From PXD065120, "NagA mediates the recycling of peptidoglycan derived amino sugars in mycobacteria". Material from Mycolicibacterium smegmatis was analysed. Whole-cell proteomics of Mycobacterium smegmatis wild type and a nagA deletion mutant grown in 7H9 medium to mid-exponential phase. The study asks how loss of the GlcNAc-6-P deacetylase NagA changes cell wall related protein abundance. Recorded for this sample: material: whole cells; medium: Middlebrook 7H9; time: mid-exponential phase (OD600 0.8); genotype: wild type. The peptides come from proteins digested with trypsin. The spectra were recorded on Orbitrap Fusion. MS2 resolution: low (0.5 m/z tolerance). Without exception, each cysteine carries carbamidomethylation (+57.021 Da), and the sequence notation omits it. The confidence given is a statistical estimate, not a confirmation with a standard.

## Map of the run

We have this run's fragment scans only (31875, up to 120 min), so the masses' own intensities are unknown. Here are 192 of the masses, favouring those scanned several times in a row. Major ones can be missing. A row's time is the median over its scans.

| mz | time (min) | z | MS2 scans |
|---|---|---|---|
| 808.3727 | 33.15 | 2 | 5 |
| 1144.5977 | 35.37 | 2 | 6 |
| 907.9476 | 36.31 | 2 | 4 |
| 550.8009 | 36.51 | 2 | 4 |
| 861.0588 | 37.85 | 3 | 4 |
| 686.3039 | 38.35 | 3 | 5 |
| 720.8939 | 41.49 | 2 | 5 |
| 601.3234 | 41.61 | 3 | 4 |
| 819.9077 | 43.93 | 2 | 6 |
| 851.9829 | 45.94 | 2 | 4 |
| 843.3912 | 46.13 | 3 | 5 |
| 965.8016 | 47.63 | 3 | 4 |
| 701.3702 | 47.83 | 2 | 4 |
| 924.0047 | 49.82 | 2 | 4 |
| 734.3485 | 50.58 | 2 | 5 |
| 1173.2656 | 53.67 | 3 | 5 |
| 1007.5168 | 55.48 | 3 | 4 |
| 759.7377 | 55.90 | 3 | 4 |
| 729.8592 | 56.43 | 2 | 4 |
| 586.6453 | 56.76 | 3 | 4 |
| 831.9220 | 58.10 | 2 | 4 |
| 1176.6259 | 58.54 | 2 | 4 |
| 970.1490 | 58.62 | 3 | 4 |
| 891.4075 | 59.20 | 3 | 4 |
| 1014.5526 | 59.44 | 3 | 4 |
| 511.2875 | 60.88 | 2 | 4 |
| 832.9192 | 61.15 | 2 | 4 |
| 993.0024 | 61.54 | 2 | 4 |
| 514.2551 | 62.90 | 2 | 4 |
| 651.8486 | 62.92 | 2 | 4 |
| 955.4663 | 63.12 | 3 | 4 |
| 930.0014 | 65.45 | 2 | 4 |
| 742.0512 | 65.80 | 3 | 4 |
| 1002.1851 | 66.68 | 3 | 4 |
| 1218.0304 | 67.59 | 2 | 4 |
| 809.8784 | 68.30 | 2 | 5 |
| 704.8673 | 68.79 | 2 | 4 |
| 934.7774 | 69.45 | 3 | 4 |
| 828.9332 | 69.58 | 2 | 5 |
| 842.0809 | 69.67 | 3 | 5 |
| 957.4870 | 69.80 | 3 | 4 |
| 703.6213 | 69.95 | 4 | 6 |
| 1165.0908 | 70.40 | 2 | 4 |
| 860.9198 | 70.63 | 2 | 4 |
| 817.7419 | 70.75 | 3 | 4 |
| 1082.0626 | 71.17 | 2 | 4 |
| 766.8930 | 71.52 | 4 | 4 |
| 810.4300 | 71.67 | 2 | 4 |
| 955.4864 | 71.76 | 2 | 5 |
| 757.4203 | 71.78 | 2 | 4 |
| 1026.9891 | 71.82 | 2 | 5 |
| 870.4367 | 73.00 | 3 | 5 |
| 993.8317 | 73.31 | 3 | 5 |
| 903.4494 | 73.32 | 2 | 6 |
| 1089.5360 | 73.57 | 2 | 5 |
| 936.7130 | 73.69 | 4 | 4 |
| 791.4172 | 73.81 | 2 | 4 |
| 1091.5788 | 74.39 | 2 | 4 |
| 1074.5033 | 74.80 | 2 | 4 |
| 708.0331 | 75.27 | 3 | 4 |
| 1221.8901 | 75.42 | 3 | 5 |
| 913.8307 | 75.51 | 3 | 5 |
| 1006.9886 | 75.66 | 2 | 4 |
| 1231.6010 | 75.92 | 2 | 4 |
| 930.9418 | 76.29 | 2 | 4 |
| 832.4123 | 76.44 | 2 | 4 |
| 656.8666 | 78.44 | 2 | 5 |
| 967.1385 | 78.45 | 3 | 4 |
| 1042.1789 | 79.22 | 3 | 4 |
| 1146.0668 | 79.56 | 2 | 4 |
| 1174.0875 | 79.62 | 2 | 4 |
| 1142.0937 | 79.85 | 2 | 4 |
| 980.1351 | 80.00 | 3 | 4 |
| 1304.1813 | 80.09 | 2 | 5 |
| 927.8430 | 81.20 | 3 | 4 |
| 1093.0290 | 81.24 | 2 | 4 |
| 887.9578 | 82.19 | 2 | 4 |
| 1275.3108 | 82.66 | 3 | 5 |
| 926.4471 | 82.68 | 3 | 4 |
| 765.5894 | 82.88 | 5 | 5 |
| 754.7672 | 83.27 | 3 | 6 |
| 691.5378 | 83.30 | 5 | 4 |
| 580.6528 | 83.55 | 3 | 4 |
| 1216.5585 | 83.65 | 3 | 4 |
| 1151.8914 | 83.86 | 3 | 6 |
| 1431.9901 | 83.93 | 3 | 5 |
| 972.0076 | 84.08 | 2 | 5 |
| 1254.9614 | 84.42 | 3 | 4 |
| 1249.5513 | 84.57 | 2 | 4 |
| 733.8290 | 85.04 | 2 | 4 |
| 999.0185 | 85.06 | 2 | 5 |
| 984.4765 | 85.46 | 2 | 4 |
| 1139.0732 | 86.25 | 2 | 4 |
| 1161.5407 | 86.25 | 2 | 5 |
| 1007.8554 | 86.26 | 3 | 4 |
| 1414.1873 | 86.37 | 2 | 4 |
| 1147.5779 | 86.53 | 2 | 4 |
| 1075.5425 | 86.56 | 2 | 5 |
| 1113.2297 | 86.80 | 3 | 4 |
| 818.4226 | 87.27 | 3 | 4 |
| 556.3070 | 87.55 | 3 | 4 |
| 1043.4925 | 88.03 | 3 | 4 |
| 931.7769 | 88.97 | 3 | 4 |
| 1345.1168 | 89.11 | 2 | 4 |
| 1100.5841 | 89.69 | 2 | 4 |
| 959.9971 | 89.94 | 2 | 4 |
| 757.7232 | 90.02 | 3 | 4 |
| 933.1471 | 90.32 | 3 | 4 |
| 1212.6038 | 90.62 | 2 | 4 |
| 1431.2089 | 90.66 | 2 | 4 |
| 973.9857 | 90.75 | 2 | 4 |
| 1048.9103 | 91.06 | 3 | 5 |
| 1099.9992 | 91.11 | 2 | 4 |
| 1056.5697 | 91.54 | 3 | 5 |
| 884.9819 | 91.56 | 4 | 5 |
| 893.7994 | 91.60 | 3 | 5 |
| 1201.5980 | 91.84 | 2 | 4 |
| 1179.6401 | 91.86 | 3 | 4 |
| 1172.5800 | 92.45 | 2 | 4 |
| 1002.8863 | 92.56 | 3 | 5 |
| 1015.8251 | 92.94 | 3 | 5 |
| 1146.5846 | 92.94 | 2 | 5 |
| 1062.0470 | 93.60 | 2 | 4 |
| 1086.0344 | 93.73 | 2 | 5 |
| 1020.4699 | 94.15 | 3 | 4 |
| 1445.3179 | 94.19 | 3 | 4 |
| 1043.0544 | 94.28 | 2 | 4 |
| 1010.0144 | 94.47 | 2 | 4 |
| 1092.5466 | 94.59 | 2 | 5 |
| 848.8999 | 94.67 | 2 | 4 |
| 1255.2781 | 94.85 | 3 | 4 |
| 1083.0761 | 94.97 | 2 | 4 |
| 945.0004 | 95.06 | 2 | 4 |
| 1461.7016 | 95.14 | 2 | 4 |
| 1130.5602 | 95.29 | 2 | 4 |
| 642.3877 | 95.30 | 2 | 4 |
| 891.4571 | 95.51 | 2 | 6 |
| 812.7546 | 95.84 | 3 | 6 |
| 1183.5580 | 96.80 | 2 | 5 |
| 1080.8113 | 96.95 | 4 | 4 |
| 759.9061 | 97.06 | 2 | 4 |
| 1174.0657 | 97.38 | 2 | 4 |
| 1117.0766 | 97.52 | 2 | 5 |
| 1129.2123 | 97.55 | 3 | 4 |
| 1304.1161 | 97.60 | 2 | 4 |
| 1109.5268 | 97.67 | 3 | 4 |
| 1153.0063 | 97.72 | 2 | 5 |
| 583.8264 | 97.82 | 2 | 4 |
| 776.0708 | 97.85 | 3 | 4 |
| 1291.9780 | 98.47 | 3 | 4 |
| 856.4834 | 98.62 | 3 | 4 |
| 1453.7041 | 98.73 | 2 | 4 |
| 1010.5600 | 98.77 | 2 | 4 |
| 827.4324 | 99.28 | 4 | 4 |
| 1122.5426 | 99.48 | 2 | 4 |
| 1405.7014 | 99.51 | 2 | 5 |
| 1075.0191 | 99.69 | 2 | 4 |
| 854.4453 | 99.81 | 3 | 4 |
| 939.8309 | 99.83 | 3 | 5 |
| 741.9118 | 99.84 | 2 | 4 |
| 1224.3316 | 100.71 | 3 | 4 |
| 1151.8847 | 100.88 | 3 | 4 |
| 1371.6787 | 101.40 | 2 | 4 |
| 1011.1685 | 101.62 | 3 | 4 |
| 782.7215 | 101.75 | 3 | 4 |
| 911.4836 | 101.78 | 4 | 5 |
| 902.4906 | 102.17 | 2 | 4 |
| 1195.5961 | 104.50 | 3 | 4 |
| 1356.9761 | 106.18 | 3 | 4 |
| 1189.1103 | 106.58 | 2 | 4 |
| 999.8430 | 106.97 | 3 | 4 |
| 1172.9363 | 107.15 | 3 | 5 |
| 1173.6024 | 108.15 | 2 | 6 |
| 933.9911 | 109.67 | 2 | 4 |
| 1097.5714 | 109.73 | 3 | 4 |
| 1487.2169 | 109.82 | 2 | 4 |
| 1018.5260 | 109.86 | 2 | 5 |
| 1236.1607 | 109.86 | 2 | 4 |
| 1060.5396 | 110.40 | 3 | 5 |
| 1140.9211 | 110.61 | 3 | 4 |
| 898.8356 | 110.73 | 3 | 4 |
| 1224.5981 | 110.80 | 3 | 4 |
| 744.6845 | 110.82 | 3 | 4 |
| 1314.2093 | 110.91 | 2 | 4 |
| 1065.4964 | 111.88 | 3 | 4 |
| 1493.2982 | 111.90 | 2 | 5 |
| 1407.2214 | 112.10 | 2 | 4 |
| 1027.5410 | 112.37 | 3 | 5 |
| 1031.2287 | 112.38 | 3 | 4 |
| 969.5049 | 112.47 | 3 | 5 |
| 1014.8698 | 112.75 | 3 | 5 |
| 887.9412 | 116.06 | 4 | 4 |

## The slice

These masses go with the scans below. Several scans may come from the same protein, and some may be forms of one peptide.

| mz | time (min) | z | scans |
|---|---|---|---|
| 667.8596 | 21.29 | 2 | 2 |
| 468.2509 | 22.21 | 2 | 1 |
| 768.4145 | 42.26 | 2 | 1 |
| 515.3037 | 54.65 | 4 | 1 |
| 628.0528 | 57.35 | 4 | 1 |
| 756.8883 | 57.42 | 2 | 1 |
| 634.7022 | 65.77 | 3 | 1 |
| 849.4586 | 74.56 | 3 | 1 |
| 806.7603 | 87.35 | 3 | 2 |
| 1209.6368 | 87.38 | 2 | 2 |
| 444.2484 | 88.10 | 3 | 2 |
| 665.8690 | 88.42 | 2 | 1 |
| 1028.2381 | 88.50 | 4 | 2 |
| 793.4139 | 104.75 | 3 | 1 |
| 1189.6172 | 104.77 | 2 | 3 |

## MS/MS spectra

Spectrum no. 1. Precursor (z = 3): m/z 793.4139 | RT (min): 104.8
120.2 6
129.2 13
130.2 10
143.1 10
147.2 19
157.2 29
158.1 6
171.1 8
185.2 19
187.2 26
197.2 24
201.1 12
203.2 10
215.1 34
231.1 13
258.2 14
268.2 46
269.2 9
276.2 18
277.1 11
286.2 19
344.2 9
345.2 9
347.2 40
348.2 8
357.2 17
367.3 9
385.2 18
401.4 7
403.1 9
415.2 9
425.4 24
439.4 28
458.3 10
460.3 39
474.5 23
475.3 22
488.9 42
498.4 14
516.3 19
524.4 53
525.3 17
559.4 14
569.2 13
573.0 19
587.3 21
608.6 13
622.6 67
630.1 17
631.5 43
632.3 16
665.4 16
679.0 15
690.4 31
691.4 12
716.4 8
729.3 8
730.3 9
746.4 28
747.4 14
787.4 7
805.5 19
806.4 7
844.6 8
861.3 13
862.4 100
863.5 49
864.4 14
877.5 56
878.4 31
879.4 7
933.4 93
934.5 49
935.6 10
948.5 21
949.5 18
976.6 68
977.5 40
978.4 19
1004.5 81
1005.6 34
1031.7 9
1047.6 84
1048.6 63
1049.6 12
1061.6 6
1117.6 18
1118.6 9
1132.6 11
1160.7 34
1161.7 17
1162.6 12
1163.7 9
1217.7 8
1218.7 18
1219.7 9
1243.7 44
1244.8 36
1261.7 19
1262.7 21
Suggested sequence: FEDRVVMVALTLAAGDTELAEK
ID confidence: 0.99
From: Ribonucleoside-diphosphate reductase subunit alpha 1 (nrdE1, P0CG99)
Ions assigned:
147.2 y1 +K
276.2 y2 +E
347.2 y3 +A
460.3 y4 +L
690.4 y6 +TE
805.5 y7 +D
862.4 y8 +G
933.4 y9 +A
1004.5 y10 +A
1117.6 y11 +L
559.4 y11++
1218.7 y12 +T
746.4 b6
877.5 b7 +M
439.4 b7++
976.6 b8 +V
488.9 b8++
1047.6 b9 +A
524.4 b9++
1160.7 b10 +L
1261.7 b11 +T
631.5 b11++
129.2 y1-H2O
258.2 y2-H2O
844.6 y8-H2O
1243.7 b11-H2O
622.6 b11-H2O++
679.0 b12-H2O++
948.5 a8
691.4 y6 isotope
747.4 b6 isotope
806.4 y7 isotope
863.5 y8 isotope
878.4 b7 isotope
934.5 y9 isotope
977.5 b8 isotope
1005.6 y10 isotope
1048.6 b9 isotope
1118.6 y11 isotope
1161.7 b10 isotope
1219.7 y12 isotope
1244.8 b11-H2O isotope

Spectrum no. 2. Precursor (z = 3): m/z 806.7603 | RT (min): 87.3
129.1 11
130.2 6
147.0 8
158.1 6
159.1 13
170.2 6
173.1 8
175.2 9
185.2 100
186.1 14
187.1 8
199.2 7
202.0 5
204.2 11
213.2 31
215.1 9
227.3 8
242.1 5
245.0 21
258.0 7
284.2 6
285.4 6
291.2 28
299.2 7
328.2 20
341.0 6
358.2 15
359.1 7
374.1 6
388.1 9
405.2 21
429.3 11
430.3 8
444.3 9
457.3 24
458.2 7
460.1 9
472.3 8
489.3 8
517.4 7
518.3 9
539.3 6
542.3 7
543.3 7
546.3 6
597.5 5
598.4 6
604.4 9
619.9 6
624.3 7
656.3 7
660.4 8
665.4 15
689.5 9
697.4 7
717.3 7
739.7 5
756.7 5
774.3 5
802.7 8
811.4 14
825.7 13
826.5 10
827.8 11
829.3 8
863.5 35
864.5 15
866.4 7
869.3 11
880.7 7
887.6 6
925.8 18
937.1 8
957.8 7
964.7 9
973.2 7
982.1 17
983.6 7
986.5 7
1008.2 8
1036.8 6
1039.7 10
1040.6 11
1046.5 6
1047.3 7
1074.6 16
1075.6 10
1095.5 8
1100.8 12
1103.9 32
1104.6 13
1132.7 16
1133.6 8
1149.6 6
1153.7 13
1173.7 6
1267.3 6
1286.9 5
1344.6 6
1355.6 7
Suggested sequence: LVDEIIDGRFQPATPTFLNSGK
ID confidence: 0.99
From: Ribonucleoside-diphosphate reductase subunit alpha 1 (nrdE1, P0CG99)
Ions assigned:
147.0 y1 +K
204.2 y2 +G
291.2 y3 +S
405.2 y4 +N
518.3 y5 +L
665.4 y6 +F
863.5 y8 +PT
964.7 y9 +T
1132.7 y11 +PA
1103.9 y20++
213.2 b2 +LV
328.2 b3 +D
457.3 b4 +E
129.1 y1-H2O
388.1 y4-NH3
185.2 a2
983.6 a9
458.2 b4 isotope
864.5 y8 isotope
1133.6 y11 isotope

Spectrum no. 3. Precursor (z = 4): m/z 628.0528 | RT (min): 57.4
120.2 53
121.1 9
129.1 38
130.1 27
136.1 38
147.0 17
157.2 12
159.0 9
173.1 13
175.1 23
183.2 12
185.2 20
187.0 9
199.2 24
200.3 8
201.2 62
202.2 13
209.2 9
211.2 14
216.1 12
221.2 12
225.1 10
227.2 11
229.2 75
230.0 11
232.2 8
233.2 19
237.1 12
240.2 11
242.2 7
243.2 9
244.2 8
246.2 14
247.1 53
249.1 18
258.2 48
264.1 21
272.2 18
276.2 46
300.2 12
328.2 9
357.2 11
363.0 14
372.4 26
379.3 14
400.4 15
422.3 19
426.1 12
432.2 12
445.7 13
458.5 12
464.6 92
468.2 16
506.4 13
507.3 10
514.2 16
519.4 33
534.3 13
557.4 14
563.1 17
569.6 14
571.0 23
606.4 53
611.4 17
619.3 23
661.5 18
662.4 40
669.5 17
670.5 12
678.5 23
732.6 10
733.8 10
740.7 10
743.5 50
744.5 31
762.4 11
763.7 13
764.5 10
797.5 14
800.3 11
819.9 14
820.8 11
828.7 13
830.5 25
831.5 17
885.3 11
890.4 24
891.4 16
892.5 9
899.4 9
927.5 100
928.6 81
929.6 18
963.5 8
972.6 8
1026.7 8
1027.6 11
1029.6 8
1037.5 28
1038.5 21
Suggested sequence: QYFLQHVNQNTVFFHSQDEK
ID confidence: 0.99
From: Ribonucleoside-diphosphate reductase subunit alpha 1 (nrdE1, P0CG99)
Ions assigned:
276.2 y2 +EK
519.4 y4 +QD
606.4 y5 +S
743.5 y6 +H
890.4 y7 +F
1037.5 y8 +F
740.7 y12++
797.5 y13++ +N
129.1 y1-H2O
258.2 y2-H2O
422.3 b3-NH3
662.4 b5-H2O
120.2 imm. F
136.1 imm. Y
744.5 y6 isotope
891.4 y7 isotope
1038.5 y8 isotope

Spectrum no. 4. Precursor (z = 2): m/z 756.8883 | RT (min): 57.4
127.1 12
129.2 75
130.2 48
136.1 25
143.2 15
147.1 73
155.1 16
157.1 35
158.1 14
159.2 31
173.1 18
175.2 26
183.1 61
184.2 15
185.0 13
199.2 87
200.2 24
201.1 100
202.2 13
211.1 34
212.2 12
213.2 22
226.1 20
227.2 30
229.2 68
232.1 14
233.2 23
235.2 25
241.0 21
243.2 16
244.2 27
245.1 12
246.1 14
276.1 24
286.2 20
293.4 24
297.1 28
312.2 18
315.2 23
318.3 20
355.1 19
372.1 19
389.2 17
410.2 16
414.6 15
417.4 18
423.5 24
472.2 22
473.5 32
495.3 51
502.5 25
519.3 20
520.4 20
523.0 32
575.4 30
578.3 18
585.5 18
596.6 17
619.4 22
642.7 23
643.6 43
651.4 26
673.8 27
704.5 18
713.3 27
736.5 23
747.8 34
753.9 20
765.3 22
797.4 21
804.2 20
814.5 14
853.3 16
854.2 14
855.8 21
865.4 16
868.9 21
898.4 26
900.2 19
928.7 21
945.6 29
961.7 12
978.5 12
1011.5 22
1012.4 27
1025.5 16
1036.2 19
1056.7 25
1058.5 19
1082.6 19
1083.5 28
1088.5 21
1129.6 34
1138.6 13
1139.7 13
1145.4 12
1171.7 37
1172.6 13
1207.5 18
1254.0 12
Suggested sequence: EVLDQYSRDFIK
ID confidence: 0.99
From: Ribonucleoside-diphosphate reductase subunit alpha 1 (nrdE1, P0CG99)
Ions assigned:
147.1 y1 +K
765.3 y6
928.7 y7 +Y
1056.7 y8 +Q
1171.7 y9 +D
229.2 b2 +EV
585.5 b5 +LDQ
129.2 y1-H2O
243.2 y2-NH3
389.2 y3-H2O
211.1 b2-H2O
1088.5 b9-H2O
201.1 a2
747.8 prec-H2O++
136.1 imm. Y
1172.6 y9 isotope

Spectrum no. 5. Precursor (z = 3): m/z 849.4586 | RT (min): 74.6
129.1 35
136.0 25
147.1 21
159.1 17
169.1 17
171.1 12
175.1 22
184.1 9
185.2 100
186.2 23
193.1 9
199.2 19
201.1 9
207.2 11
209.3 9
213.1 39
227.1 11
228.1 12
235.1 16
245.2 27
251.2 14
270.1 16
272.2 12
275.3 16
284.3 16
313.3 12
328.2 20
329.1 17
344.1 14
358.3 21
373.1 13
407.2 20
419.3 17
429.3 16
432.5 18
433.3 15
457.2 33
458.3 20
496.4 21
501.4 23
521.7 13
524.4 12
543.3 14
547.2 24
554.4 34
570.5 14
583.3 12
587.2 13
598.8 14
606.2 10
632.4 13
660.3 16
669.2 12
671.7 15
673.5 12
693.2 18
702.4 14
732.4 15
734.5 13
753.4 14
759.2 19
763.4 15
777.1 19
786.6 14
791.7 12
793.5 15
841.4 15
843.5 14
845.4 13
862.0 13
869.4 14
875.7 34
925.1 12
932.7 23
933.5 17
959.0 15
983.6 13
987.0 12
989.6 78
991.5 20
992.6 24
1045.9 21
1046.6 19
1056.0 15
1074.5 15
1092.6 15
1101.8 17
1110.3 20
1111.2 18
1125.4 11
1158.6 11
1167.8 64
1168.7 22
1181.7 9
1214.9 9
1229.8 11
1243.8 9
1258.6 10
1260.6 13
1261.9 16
Compared with scan 2, the neutral mass is about 128.09 Da heavier. Shared peaks include that scan's b2, b3, b4 and y1. Shifted by that mass: that scan's y3 to 419.3 (y4 here), y6 to 793.5 (y7 here), y8 to 991.5 (y9 here), y9 to 1092.6 (y10 here), y11 to 1260.6 (y12 here).
Suggested sequence: LVDEIIDGRFQPATPTFLNSGKK
ID confidence: 0.99
From: Ribonucleoside-diphosphate reductase subunit alpha 1 (nrdE1, P0CG99)
Ions assigned:
147.1 y1 +K
275.3 y2 +K
419.3 y4 +SG
793.5 y7 +FLN
991.5 y9 +PT
1092.6 y10 +T
1260.6 y12 +PA
932.7 y17++
1045.9 y19++ +II
1110.3 y20++ +E
1167.8 y21++ +D
213.1 b2 +LV
328.2 b3 +D
457.2 b4 +E
1158.6 b10
129.1 y1-H2O
1074.5 y10-H2O
185.2 a2

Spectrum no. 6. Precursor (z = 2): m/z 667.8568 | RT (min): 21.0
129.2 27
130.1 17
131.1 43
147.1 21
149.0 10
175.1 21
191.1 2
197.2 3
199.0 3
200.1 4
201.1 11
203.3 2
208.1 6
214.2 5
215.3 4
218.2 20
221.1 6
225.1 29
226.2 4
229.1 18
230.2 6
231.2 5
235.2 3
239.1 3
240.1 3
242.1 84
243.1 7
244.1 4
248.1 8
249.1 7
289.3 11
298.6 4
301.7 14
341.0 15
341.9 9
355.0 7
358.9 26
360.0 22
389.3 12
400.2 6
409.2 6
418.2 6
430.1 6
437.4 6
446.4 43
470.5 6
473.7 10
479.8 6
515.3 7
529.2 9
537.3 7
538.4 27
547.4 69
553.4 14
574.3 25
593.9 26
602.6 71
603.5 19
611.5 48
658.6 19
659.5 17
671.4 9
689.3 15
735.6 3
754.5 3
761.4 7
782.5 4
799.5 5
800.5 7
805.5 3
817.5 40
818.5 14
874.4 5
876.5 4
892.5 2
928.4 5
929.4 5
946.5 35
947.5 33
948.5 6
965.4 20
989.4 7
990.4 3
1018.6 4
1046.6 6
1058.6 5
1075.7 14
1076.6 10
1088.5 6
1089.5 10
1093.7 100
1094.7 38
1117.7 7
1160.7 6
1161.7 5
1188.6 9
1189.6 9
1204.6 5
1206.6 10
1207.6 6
Suggested sequence: IQFEKDREAAK
ID confidence: 0.99
From: Ribonucleoside-diphosphate reductase subunit alpha 1 (nrdE1, P0CG99)
Ions assigned:
147.1 y1 +K
218.2 y2 +A
289.3 y3 +A
418.2 y4 +E
574.3 y5 +R
689.3 y6 +D
817.5 y7 +K
409.2 y7++
946.5 y8 +E
473.7 y8++
1093.7 y9 +F
547.4 y9++
611.5 y10++ +Q
242.1 b2 +IQ
389.3 b3 +F
761.4 b6 +EKD
1046.6 b8 +RE
1117.7 b9 +A
1188.6 b10 +A
129.2 y1-H2O
200.1 y2-H2O
201.1 y2-NH3
671.4 y6-H2O
799.5 y7-H2O
800.5 y7-NH3
928.4 y8-H2O
929.4 y8-NH3
538.4 y9-H2O++
1204.6 y10-NH3
225.1 b2-NH3
214.2 a2
1018.6 a8
1089.5 a9
818.5 y7 isotope
1094.7 y9 isotope

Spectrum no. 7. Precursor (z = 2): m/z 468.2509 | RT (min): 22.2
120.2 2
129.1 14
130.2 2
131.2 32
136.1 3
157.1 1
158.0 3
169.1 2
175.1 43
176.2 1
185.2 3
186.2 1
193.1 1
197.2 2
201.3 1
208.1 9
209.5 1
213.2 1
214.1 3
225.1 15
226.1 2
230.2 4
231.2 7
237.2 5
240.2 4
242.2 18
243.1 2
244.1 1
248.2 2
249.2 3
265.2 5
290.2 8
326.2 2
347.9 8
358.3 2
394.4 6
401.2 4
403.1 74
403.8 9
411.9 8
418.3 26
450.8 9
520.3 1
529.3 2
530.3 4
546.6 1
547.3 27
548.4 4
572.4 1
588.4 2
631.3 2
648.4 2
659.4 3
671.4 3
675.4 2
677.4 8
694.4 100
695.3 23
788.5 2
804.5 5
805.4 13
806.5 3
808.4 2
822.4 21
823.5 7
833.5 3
Relative to scan 6, the neutral mass is about 399.21 Da lighter. Shared peaks include that scan's b2. Shifted by that mass: scan 6's y5 to 175.1 (y1 here), y6 to 290.2 (y2 here), y7 to 418.3 (y3 here), y8 to 547.3 (y4 here), y9 to 694.4 (y5 here).
Suggested sequence: IQFEKDR
ID confidence: 0.99
From: Ribonucleoside-diphosphate reductase subunit alpha 1 (nrdE1, P0CG99)
Ions assigned:
175.1 y1 +R
290.2 y2 +D
418.3 y3 +K
547.3 y4 +E
694.4 y5 +F
347.9 y5++
822.4 y6 +Q
411.9 y6++
242.2 b2 +IQ
158.0 y1-NH3
401.2 y3-NH3
530.3 y4-NH3
677.4 y5-NH3
804.5 y6-H2O
805.4 y6-NH3
225.1 b2-NH3
214.1 a2
548.4 y4 isotope
695.3 y5 isotope
806.5 y6-NH3 isotope
823.5 y6 isotope

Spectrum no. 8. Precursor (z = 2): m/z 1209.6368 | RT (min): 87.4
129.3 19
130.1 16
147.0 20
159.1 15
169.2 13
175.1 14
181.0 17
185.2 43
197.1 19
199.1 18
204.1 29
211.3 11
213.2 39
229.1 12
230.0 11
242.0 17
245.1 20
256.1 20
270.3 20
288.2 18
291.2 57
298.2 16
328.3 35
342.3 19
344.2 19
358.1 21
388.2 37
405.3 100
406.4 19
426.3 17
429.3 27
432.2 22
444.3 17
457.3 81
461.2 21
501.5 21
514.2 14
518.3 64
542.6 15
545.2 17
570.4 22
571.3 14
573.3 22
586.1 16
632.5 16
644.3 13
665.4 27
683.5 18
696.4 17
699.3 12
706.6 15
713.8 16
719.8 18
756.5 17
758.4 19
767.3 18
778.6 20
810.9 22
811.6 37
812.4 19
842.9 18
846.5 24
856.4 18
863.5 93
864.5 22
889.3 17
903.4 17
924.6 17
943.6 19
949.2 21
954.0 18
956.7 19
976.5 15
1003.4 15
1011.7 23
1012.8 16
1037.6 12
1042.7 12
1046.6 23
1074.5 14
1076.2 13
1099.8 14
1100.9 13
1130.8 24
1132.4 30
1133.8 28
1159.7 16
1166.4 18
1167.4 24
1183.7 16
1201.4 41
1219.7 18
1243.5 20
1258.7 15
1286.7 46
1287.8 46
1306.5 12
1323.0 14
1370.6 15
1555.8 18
The same neutral mass as scan 2, in a different charge state and at about the same time. The peaks in common include that scan's b4, y1, y2, y3, y4, y5, y8 and y11.
Suggested sequence: LVDEIIDGRFQPATPTFLNSGK
ID confidence: 0.99
From: Ribonucleoside-diphosphate reductase subunit alpha 1 (nrdE1, P0CG99)
Ions assigned:
147.0 y1 +K
204.1 y2 +G
291.2 y3 +S
405.3 y4 +N
518.3 y5 +L
863.5 y8 +PTF
1132.4 y11 +PAT
810.9 y15++
213.2 b2 +LV
328.3 b3 +D
457.3 b4 +E
570.4 b5 +I
683.5 b6 +I
1011.7 b9 +DGR
1286.7 b11 +FQ
1555.8 b14 +PAT
388.2 y4-NH3
846.5 y8-NH3
185.2 a2
429.3 a4
665.4 y6 or b6-H2O
406.4 y4 isotope
864.5 y8 isotope
1012.8 b9 isotope
1287.8 b11 isotope

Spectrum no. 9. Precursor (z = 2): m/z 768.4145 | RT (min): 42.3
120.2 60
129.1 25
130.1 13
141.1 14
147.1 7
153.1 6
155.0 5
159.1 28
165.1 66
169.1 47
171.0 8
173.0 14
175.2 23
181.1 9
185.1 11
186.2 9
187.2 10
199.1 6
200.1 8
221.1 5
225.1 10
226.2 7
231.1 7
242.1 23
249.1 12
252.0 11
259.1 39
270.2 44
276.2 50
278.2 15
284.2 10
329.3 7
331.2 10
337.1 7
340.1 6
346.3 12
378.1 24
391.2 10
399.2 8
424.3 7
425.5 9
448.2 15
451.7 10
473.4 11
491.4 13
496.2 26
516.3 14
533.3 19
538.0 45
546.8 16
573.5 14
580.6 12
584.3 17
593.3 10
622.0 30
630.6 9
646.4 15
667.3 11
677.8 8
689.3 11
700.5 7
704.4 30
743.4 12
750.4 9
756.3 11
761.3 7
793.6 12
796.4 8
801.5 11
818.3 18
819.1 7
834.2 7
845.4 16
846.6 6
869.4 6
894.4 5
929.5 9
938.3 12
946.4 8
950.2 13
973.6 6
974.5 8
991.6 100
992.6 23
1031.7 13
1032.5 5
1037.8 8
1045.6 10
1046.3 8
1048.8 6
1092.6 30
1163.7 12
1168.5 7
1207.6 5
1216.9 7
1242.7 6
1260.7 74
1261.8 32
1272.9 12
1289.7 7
Compared with scan 5, this peptide measures about 1010.54 Da lighter. Shared peaks include scan 5's y1, y7, y9, y10 and y12.
Suggested sequence: FQPATPTFLNSGKK
ID confidence: 0.99
From: Ribonucleoside-diphosphate reductase subunit alpha 1 (nrdE1, P0CG99)
Ions assigned:
147.1 y1 +K
533.3 y5
646.4 y6 +L
793.6 y7 +F
894.4 y8 +T
991.6 y9 +P
1092.6 y10 +T
1163.7 y11 +A
1260.7 y12 +P
276.2 b2 +FQ
743.4 b7
516.3 y5-NH3
973.6 y9-H2O
538.0 y10-H2O++
1242.7 y12-H2O
259.1 b2-NH3
992.6 y9 isotope
1261.8 y12 isotope

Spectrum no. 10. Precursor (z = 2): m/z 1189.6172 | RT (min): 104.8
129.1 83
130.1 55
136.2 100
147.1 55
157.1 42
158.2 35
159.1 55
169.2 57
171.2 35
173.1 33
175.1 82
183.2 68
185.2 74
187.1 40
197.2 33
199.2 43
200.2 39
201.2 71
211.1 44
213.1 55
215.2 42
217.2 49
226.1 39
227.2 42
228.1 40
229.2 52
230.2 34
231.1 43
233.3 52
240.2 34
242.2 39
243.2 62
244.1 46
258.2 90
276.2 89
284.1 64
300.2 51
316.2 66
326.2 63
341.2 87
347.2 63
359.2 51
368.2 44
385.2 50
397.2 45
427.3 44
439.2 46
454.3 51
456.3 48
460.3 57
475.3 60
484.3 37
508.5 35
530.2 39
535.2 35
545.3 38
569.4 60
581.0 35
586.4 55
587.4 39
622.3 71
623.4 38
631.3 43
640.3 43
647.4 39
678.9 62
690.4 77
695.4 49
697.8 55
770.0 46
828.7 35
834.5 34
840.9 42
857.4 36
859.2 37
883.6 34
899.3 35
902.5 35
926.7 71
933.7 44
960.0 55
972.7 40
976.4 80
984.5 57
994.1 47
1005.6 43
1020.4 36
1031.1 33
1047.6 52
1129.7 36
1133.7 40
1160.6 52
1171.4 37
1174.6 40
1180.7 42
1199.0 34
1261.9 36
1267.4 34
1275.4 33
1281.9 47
The same neutral mass as scan 1, in a different charge state and at about the same time. Recurring here: scan 1's b8, b9, b10, y1, y2, y3, y4 and y6.
Suggested sequence: FEDRVVMVALTLAAGDTELAEK
ID confidence: 0.99
From: Ribonucleoside-diphosphate reductase subunit alpha 1 (nrdE1, P0CG99)
Ions assigned:
147.1 y1 +K
276.2 y2 +E
347.2 y3 +A
460.3 y4 +L
690.4 y6 +TE
647.4 b5
976.4 b8 +VMV
1047.6 b9 +A
1160.6 b10 +L
129.1 y1-H2O
530.2 b4-H2O
1180.7 prec-H2O++

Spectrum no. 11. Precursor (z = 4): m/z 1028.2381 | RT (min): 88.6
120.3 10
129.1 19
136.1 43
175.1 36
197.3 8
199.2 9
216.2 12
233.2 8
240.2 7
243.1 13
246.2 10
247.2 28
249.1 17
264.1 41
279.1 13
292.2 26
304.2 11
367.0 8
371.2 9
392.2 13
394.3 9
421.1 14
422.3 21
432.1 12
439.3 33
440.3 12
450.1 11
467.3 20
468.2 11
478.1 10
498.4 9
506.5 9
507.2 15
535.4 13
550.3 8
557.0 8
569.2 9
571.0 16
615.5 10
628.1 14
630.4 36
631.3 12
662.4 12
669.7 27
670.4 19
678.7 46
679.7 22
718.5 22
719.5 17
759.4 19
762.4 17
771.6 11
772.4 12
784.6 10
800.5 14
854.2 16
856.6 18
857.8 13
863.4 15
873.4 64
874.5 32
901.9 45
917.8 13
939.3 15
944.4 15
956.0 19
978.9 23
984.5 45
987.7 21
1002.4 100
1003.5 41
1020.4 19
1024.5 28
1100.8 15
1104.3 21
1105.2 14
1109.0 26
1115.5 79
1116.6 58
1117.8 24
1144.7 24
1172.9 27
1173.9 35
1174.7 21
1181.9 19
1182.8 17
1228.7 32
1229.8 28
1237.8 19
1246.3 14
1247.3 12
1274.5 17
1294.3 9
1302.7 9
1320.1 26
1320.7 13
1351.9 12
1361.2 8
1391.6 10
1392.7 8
Suggested sequence: QYFLQHVNQNTVFFHSQDEKLDYLIENEYYER
ID confidence: 0.99
From: Ribonucleoside-diphosphate reductase subunit alpha 1 (nrdE1, P0CG99)
Ions assigned:
175.1 y1 +R
304.2 y2 +E
467.3 y3 +Y
630.4 y4 +Y
759.4 y5 +E
873.4 y6 +N
1002.4 y7 +E
1115.5 y8 +I
1228.7 y9 +L
1391.6 y10 +Y
1104.3 y17++
1172.9 y18++ +H
292.2 b2 +QY
439.3 b3 +F
1302.7 b21++
264.1 a2
1246.3 y19++ or b20++
120.3 imm. F
136.1 imm. Y
440.3 b3 isotope
631.3 y4 isotope
874.5 y6 isotope
1003.5 y7 isotope
1116.6 y8 isotope
1229.8 y9 isotope
1392.7 y10 isotope

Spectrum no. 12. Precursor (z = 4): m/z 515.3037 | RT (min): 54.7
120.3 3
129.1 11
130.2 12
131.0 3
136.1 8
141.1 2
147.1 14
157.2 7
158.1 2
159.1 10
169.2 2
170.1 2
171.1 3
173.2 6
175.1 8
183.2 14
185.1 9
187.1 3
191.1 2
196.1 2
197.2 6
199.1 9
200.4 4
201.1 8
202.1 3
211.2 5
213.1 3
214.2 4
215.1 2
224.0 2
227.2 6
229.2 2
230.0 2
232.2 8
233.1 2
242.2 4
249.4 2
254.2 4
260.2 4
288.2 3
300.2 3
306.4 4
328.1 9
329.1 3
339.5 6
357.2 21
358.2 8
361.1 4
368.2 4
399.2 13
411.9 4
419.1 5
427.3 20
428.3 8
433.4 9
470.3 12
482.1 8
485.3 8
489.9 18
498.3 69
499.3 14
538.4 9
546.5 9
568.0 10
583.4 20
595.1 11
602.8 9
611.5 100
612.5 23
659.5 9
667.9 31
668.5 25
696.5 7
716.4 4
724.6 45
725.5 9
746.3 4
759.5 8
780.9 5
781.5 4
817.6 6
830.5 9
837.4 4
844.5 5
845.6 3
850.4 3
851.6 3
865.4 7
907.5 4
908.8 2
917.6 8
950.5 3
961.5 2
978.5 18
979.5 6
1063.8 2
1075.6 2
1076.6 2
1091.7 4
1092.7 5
Suggested sequence: RGGGVALLLSNIREHGAPIK
ID confidence: 0.99
From: Ribonucleoside-diphosphate reductase subunit alpha 1 (nrdE1, P0CG99)
Ions assigned:
147.1 y1 +K
260.2 y2 +I
357.2 y3 +P
485.3 y5 +GA
667.9 y12++
328.1 b4
427.3 b5 +V
498.3 b6 +A
837.4 b9 +LLL
851.6 b17++
130.2 y1-NH3
197.2 b2-NH3
254.2 b3-NH3
399.2 a5
470.3 a6
583.4 a7
129.1 a1 or y1-H2O
611.5 b7 or y11++
724.6 b8 or y13++
499.3 b6 isotope

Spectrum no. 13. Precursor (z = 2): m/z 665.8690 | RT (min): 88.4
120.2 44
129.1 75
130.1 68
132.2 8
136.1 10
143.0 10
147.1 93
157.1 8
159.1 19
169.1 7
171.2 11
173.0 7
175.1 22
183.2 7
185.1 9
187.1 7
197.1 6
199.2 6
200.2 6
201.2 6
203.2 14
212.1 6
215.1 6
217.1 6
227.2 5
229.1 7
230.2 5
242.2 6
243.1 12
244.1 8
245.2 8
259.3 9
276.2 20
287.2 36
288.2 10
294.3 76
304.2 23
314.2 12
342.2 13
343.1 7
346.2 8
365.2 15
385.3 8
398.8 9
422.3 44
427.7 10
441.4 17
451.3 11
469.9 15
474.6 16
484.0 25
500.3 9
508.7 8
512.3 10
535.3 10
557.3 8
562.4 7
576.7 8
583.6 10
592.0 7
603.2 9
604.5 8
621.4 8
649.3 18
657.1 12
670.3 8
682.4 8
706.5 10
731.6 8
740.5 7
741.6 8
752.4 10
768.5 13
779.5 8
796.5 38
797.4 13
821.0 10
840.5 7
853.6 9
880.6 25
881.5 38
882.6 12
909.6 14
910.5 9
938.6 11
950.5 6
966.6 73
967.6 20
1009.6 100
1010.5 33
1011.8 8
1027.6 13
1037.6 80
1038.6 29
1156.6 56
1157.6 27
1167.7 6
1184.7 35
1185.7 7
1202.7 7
Suggested sequence: FRFPTFLGAFK
ID confidence: 0.99
From: Ribonucleoside-diphosphate reductase subunit alpha 1 (nrdE1, P0CG99)
Ions assigned:
147.1 y1 +K
294.3 y2 +F
365.2 y3 +A
422.3 y4 +G
535.3 y5 +L
682.4 y6 +F
880.6 y8 +PT
1027.6 y9 +F
304.2 b2 +FR
451.3 b3 +F
649.3 b5 +PT
796.5 b6 +F
909.6 b7 +L
966.6 b8 +G
484.0 b8++
1037.6 b9 +A
1184.7 b10 +F
129.1 y1-H2O
287.2 b2-NH3
779.5 b6-NH3
1167.7 b10-NH3
621.4 a5
768.5 a6
938.6 a8
276.2 a2 or y2-H2O
657.1 prec-H2O++
797.4 b6 isotope
910.5 b7 isotope
967.6 b8 isotope
1038.6 b9 isotope
1185.7 b10 isotope

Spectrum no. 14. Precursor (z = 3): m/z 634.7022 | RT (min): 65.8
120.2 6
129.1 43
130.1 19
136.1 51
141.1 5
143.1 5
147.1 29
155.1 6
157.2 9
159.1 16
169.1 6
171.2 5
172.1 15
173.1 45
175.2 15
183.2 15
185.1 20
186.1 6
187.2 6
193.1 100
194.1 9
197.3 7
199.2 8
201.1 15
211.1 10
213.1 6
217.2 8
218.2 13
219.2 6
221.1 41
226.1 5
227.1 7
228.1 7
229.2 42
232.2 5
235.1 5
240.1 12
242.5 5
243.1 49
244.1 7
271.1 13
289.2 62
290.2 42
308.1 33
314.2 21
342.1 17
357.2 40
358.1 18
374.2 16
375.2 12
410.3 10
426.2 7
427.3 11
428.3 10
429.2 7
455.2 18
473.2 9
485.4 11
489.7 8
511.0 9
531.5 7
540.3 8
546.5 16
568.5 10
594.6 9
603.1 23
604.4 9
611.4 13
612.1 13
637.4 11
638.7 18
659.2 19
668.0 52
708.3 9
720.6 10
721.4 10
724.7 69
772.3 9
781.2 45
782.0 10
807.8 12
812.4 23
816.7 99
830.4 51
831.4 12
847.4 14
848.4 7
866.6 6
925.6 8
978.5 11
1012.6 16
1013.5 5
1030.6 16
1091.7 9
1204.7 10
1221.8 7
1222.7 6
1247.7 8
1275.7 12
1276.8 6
Against scan 12, the neutral mass is about 156.10 Da lighter. Recurring here: scan 12's y1, y3, y5 and y12++. Moved by the same mass: scan 12's b4 to 172.1 (b3 here), b5 to 271.1 (b4 here), b6 to 342.1 (b5 here).
Suggested sequence: GGGVALLLSNIREHGAPIK
ID confidence: 0.99
From: Ribonucleoside-diphosphate reductase subunit alpha 1 (nrdE1, P0CG99)
Ions assigned:
147.1 y1 +K
357.2 y3 +PI
485.4 y5 +GA
511.0 y9++
1221.8 y11 +SN
611.4 y11++
668.0 y12++ +L
724.7 y13++ +L
781.2 y14++ +L
816.7 y15++ +A
172.1 b3 +GGG
271.1 b4 +V
136.1 b4++
342.1 b5 +A
455.2 b6 +L
129.1 y1-H2O
410.3 y4-H2O
604.4 y6-H2O
427.3 a6
540.3 a7
1222.7 y11 isotope

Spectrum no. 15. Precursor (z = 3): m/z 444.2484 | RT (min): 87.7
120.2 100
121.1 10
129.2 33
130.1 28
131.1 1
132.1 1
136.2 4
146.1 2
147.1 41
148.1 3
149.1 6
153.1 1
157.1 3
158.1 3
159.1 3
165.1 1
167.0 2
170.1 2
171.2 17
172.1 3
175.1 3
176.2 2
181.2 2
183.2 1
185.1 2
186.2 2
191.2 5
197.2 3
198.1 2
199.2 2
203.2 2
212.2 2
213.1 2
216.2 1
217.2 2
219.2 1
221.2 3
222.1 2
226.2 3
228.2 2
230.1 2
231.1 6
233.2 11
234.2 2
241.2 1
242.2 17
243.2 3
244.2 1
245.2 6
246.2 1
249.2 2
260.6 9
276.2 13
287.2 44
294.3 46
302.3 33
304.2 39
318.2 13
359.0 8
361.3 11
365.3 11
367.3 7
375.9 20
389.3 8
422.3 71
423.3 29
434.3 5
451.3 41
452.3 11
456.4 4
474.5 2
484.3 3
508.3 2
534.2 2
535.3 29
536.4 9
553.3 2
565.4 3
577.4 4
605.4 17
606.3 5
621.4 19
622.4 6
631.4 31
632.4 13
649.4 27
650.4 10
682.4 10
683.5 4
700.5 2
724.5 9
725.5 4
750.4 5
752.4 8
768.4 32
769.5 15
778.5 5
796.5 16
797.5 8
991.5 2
The same neutral mass as scan 13, in a different charge state. Recurring here: that scan's b5, b6, y1, y2, y3, y4, y5 and y6.
Suggested sequence: FRFPTFLGAFK
ID confidence: 0.98
From: Ribonucleoside-diphosphate reductase subunit alpha 1 (nrdE1, P0CG99)
Ions assigned:
147.1 y1 +K
294.3 y2 +F
365.3 y3 +A
422.3 y4 +G
535.3 y5 +L
682.4 y6 +F
304.2 b2 +FR
451.3 b3 +F
226.2 b3++
649.4 b5 +PT
796.5 b6 +F
129.2 y1-H2O
287.2 b2-NH3
434.3 b3-NH3
631.4 b5-H2O
276.2 a2 or y2-H2O
120.2 imm. F
452.3 b3 isotope
536.4 y5 isotope
632.4 b5-H2O isotope
650.4 b5 isotope
683.5 y6 isotope
797.5 b6 isotope

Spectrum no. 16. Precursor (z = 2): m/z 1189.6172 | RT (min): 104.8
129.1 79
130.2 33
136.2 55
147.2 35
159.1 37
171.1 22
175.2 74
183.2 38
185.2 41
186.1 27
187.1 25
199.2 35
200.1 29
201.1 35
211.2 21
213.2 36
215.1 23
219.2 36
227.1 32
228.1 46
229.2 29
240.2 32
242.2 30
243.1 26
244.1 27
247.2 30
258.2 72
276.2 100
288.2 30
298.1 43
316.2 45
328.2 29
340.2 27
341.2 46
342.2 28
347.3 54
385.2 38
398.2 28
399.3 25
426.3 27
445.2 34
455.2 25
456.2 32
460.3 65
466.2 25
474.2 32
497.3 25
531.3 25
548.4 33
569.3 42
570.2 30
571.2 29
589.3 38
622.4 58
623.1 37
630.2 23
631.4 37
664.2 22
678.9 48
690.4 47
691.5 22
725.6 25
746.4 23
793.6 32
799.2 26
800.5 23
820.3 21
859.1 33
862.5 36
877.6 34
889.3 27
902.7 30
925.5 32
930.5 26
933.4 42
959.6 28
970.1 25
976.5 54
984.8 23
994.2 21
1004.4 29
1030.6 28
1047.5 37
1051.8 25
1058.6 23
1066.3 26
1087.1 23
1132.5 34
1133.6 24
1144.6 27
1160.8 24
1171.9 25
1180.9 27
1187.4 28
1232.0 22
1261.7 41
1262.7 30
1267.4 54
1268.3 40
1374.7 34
Same precursor as scan 10 and at about the same time. The peaks in common include scan 10's b8, b9, b10, y1, y2, y3, y4 and y6.
Suggested sequence: FEDRVVMVALTLAAGDTELAEK
ID confidence: 0.99
From: Ribonucleoside-diphosphate reductase subunit alpha 1 (nrdE1, P0CG99)
Ions assigned:
147.2 y1 +K
276.2 y2 +E
347.3 y3 +A
460.3 y4 +L
589.3 y5 +E
690.4 y6 +T
862.5 y8 +GD
933.4 y9 +A
1004.4 y10 +A
994.2 y19++
1051.8 y20++ +D
548.4 b4
746.4 b6 +VV
877.6 b7 +M
976.5 b8 +V
1047.5 b9 +A
1160.8 b10 +L
1261.7 b11 +T
1374.7 b12 +L
129.1 y1-H2O
531.3 b4-NH3
1030.6 b9-NH3
1180.9 prec-H2O++
691.5 y6 isotope
1262.7 b11 isotope

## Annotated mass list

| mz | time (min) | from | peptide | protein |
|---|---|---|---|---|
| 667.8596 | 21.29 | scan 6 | IQFEKDREAAK | nrdE1 |
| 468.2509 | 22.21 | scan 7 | IQFEKDR | nrdE1 |
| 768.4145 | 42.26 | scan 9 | FQPATPTFLNSGKK | nrdE1 |
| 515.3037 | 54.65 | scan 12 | RGGGVALLLSNIREHGAPIK | nrdE1 |
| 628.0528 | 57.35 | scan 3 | QYFLQHVNQNTVFFHSQDEK | nrdE1 |
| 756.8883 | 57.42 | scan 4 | EVLDQYSRDFIK | nrdE1 |
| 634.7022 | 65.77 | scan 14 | GGGVALLLSNIREHGAPIK | nrdE1 |
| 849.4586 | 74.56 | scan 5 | LVDEIIDGRFQPATPTFLNSGKK | nrdE1 |
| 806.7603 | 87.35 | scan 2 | LVDEIIDGRFQPATPTFLNSGK | nrdE1 |
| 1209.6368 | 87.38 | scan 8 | LVDEIIDGRFQPATPTFLNSGK | nrdE1 |
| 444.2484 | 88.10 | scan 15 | FRFPTFLGAFK | nrdE1 |
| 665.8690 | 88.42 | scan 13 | FRFPTFLGAFK | nrdE1 |
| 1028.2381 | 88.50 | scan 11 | QYFLQHVNQNTVFFHSQDEKLDYLIENEYYER | nrdE1 |
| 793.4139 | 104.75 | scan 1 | FEDRVVMVALTLAAGDTELAEK | nrdE1 |
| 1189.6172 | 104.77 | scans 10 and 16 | FEDRVVMVALTLAAGDTELAEK | nrdE1 |

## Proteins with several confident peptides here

- Scans 1, 2, 3, 4, 5, 6, 7, 8, 9, 10, 11, 12, 13, 14, 15 and 16: 12 peptides of Ribonucleoside-diphosphate reductase subunit alpha 1 (nrdE1, P0CG99). These scans cover residues 40-94, 105-115, 134-178 and 211-230 of its 722 residues.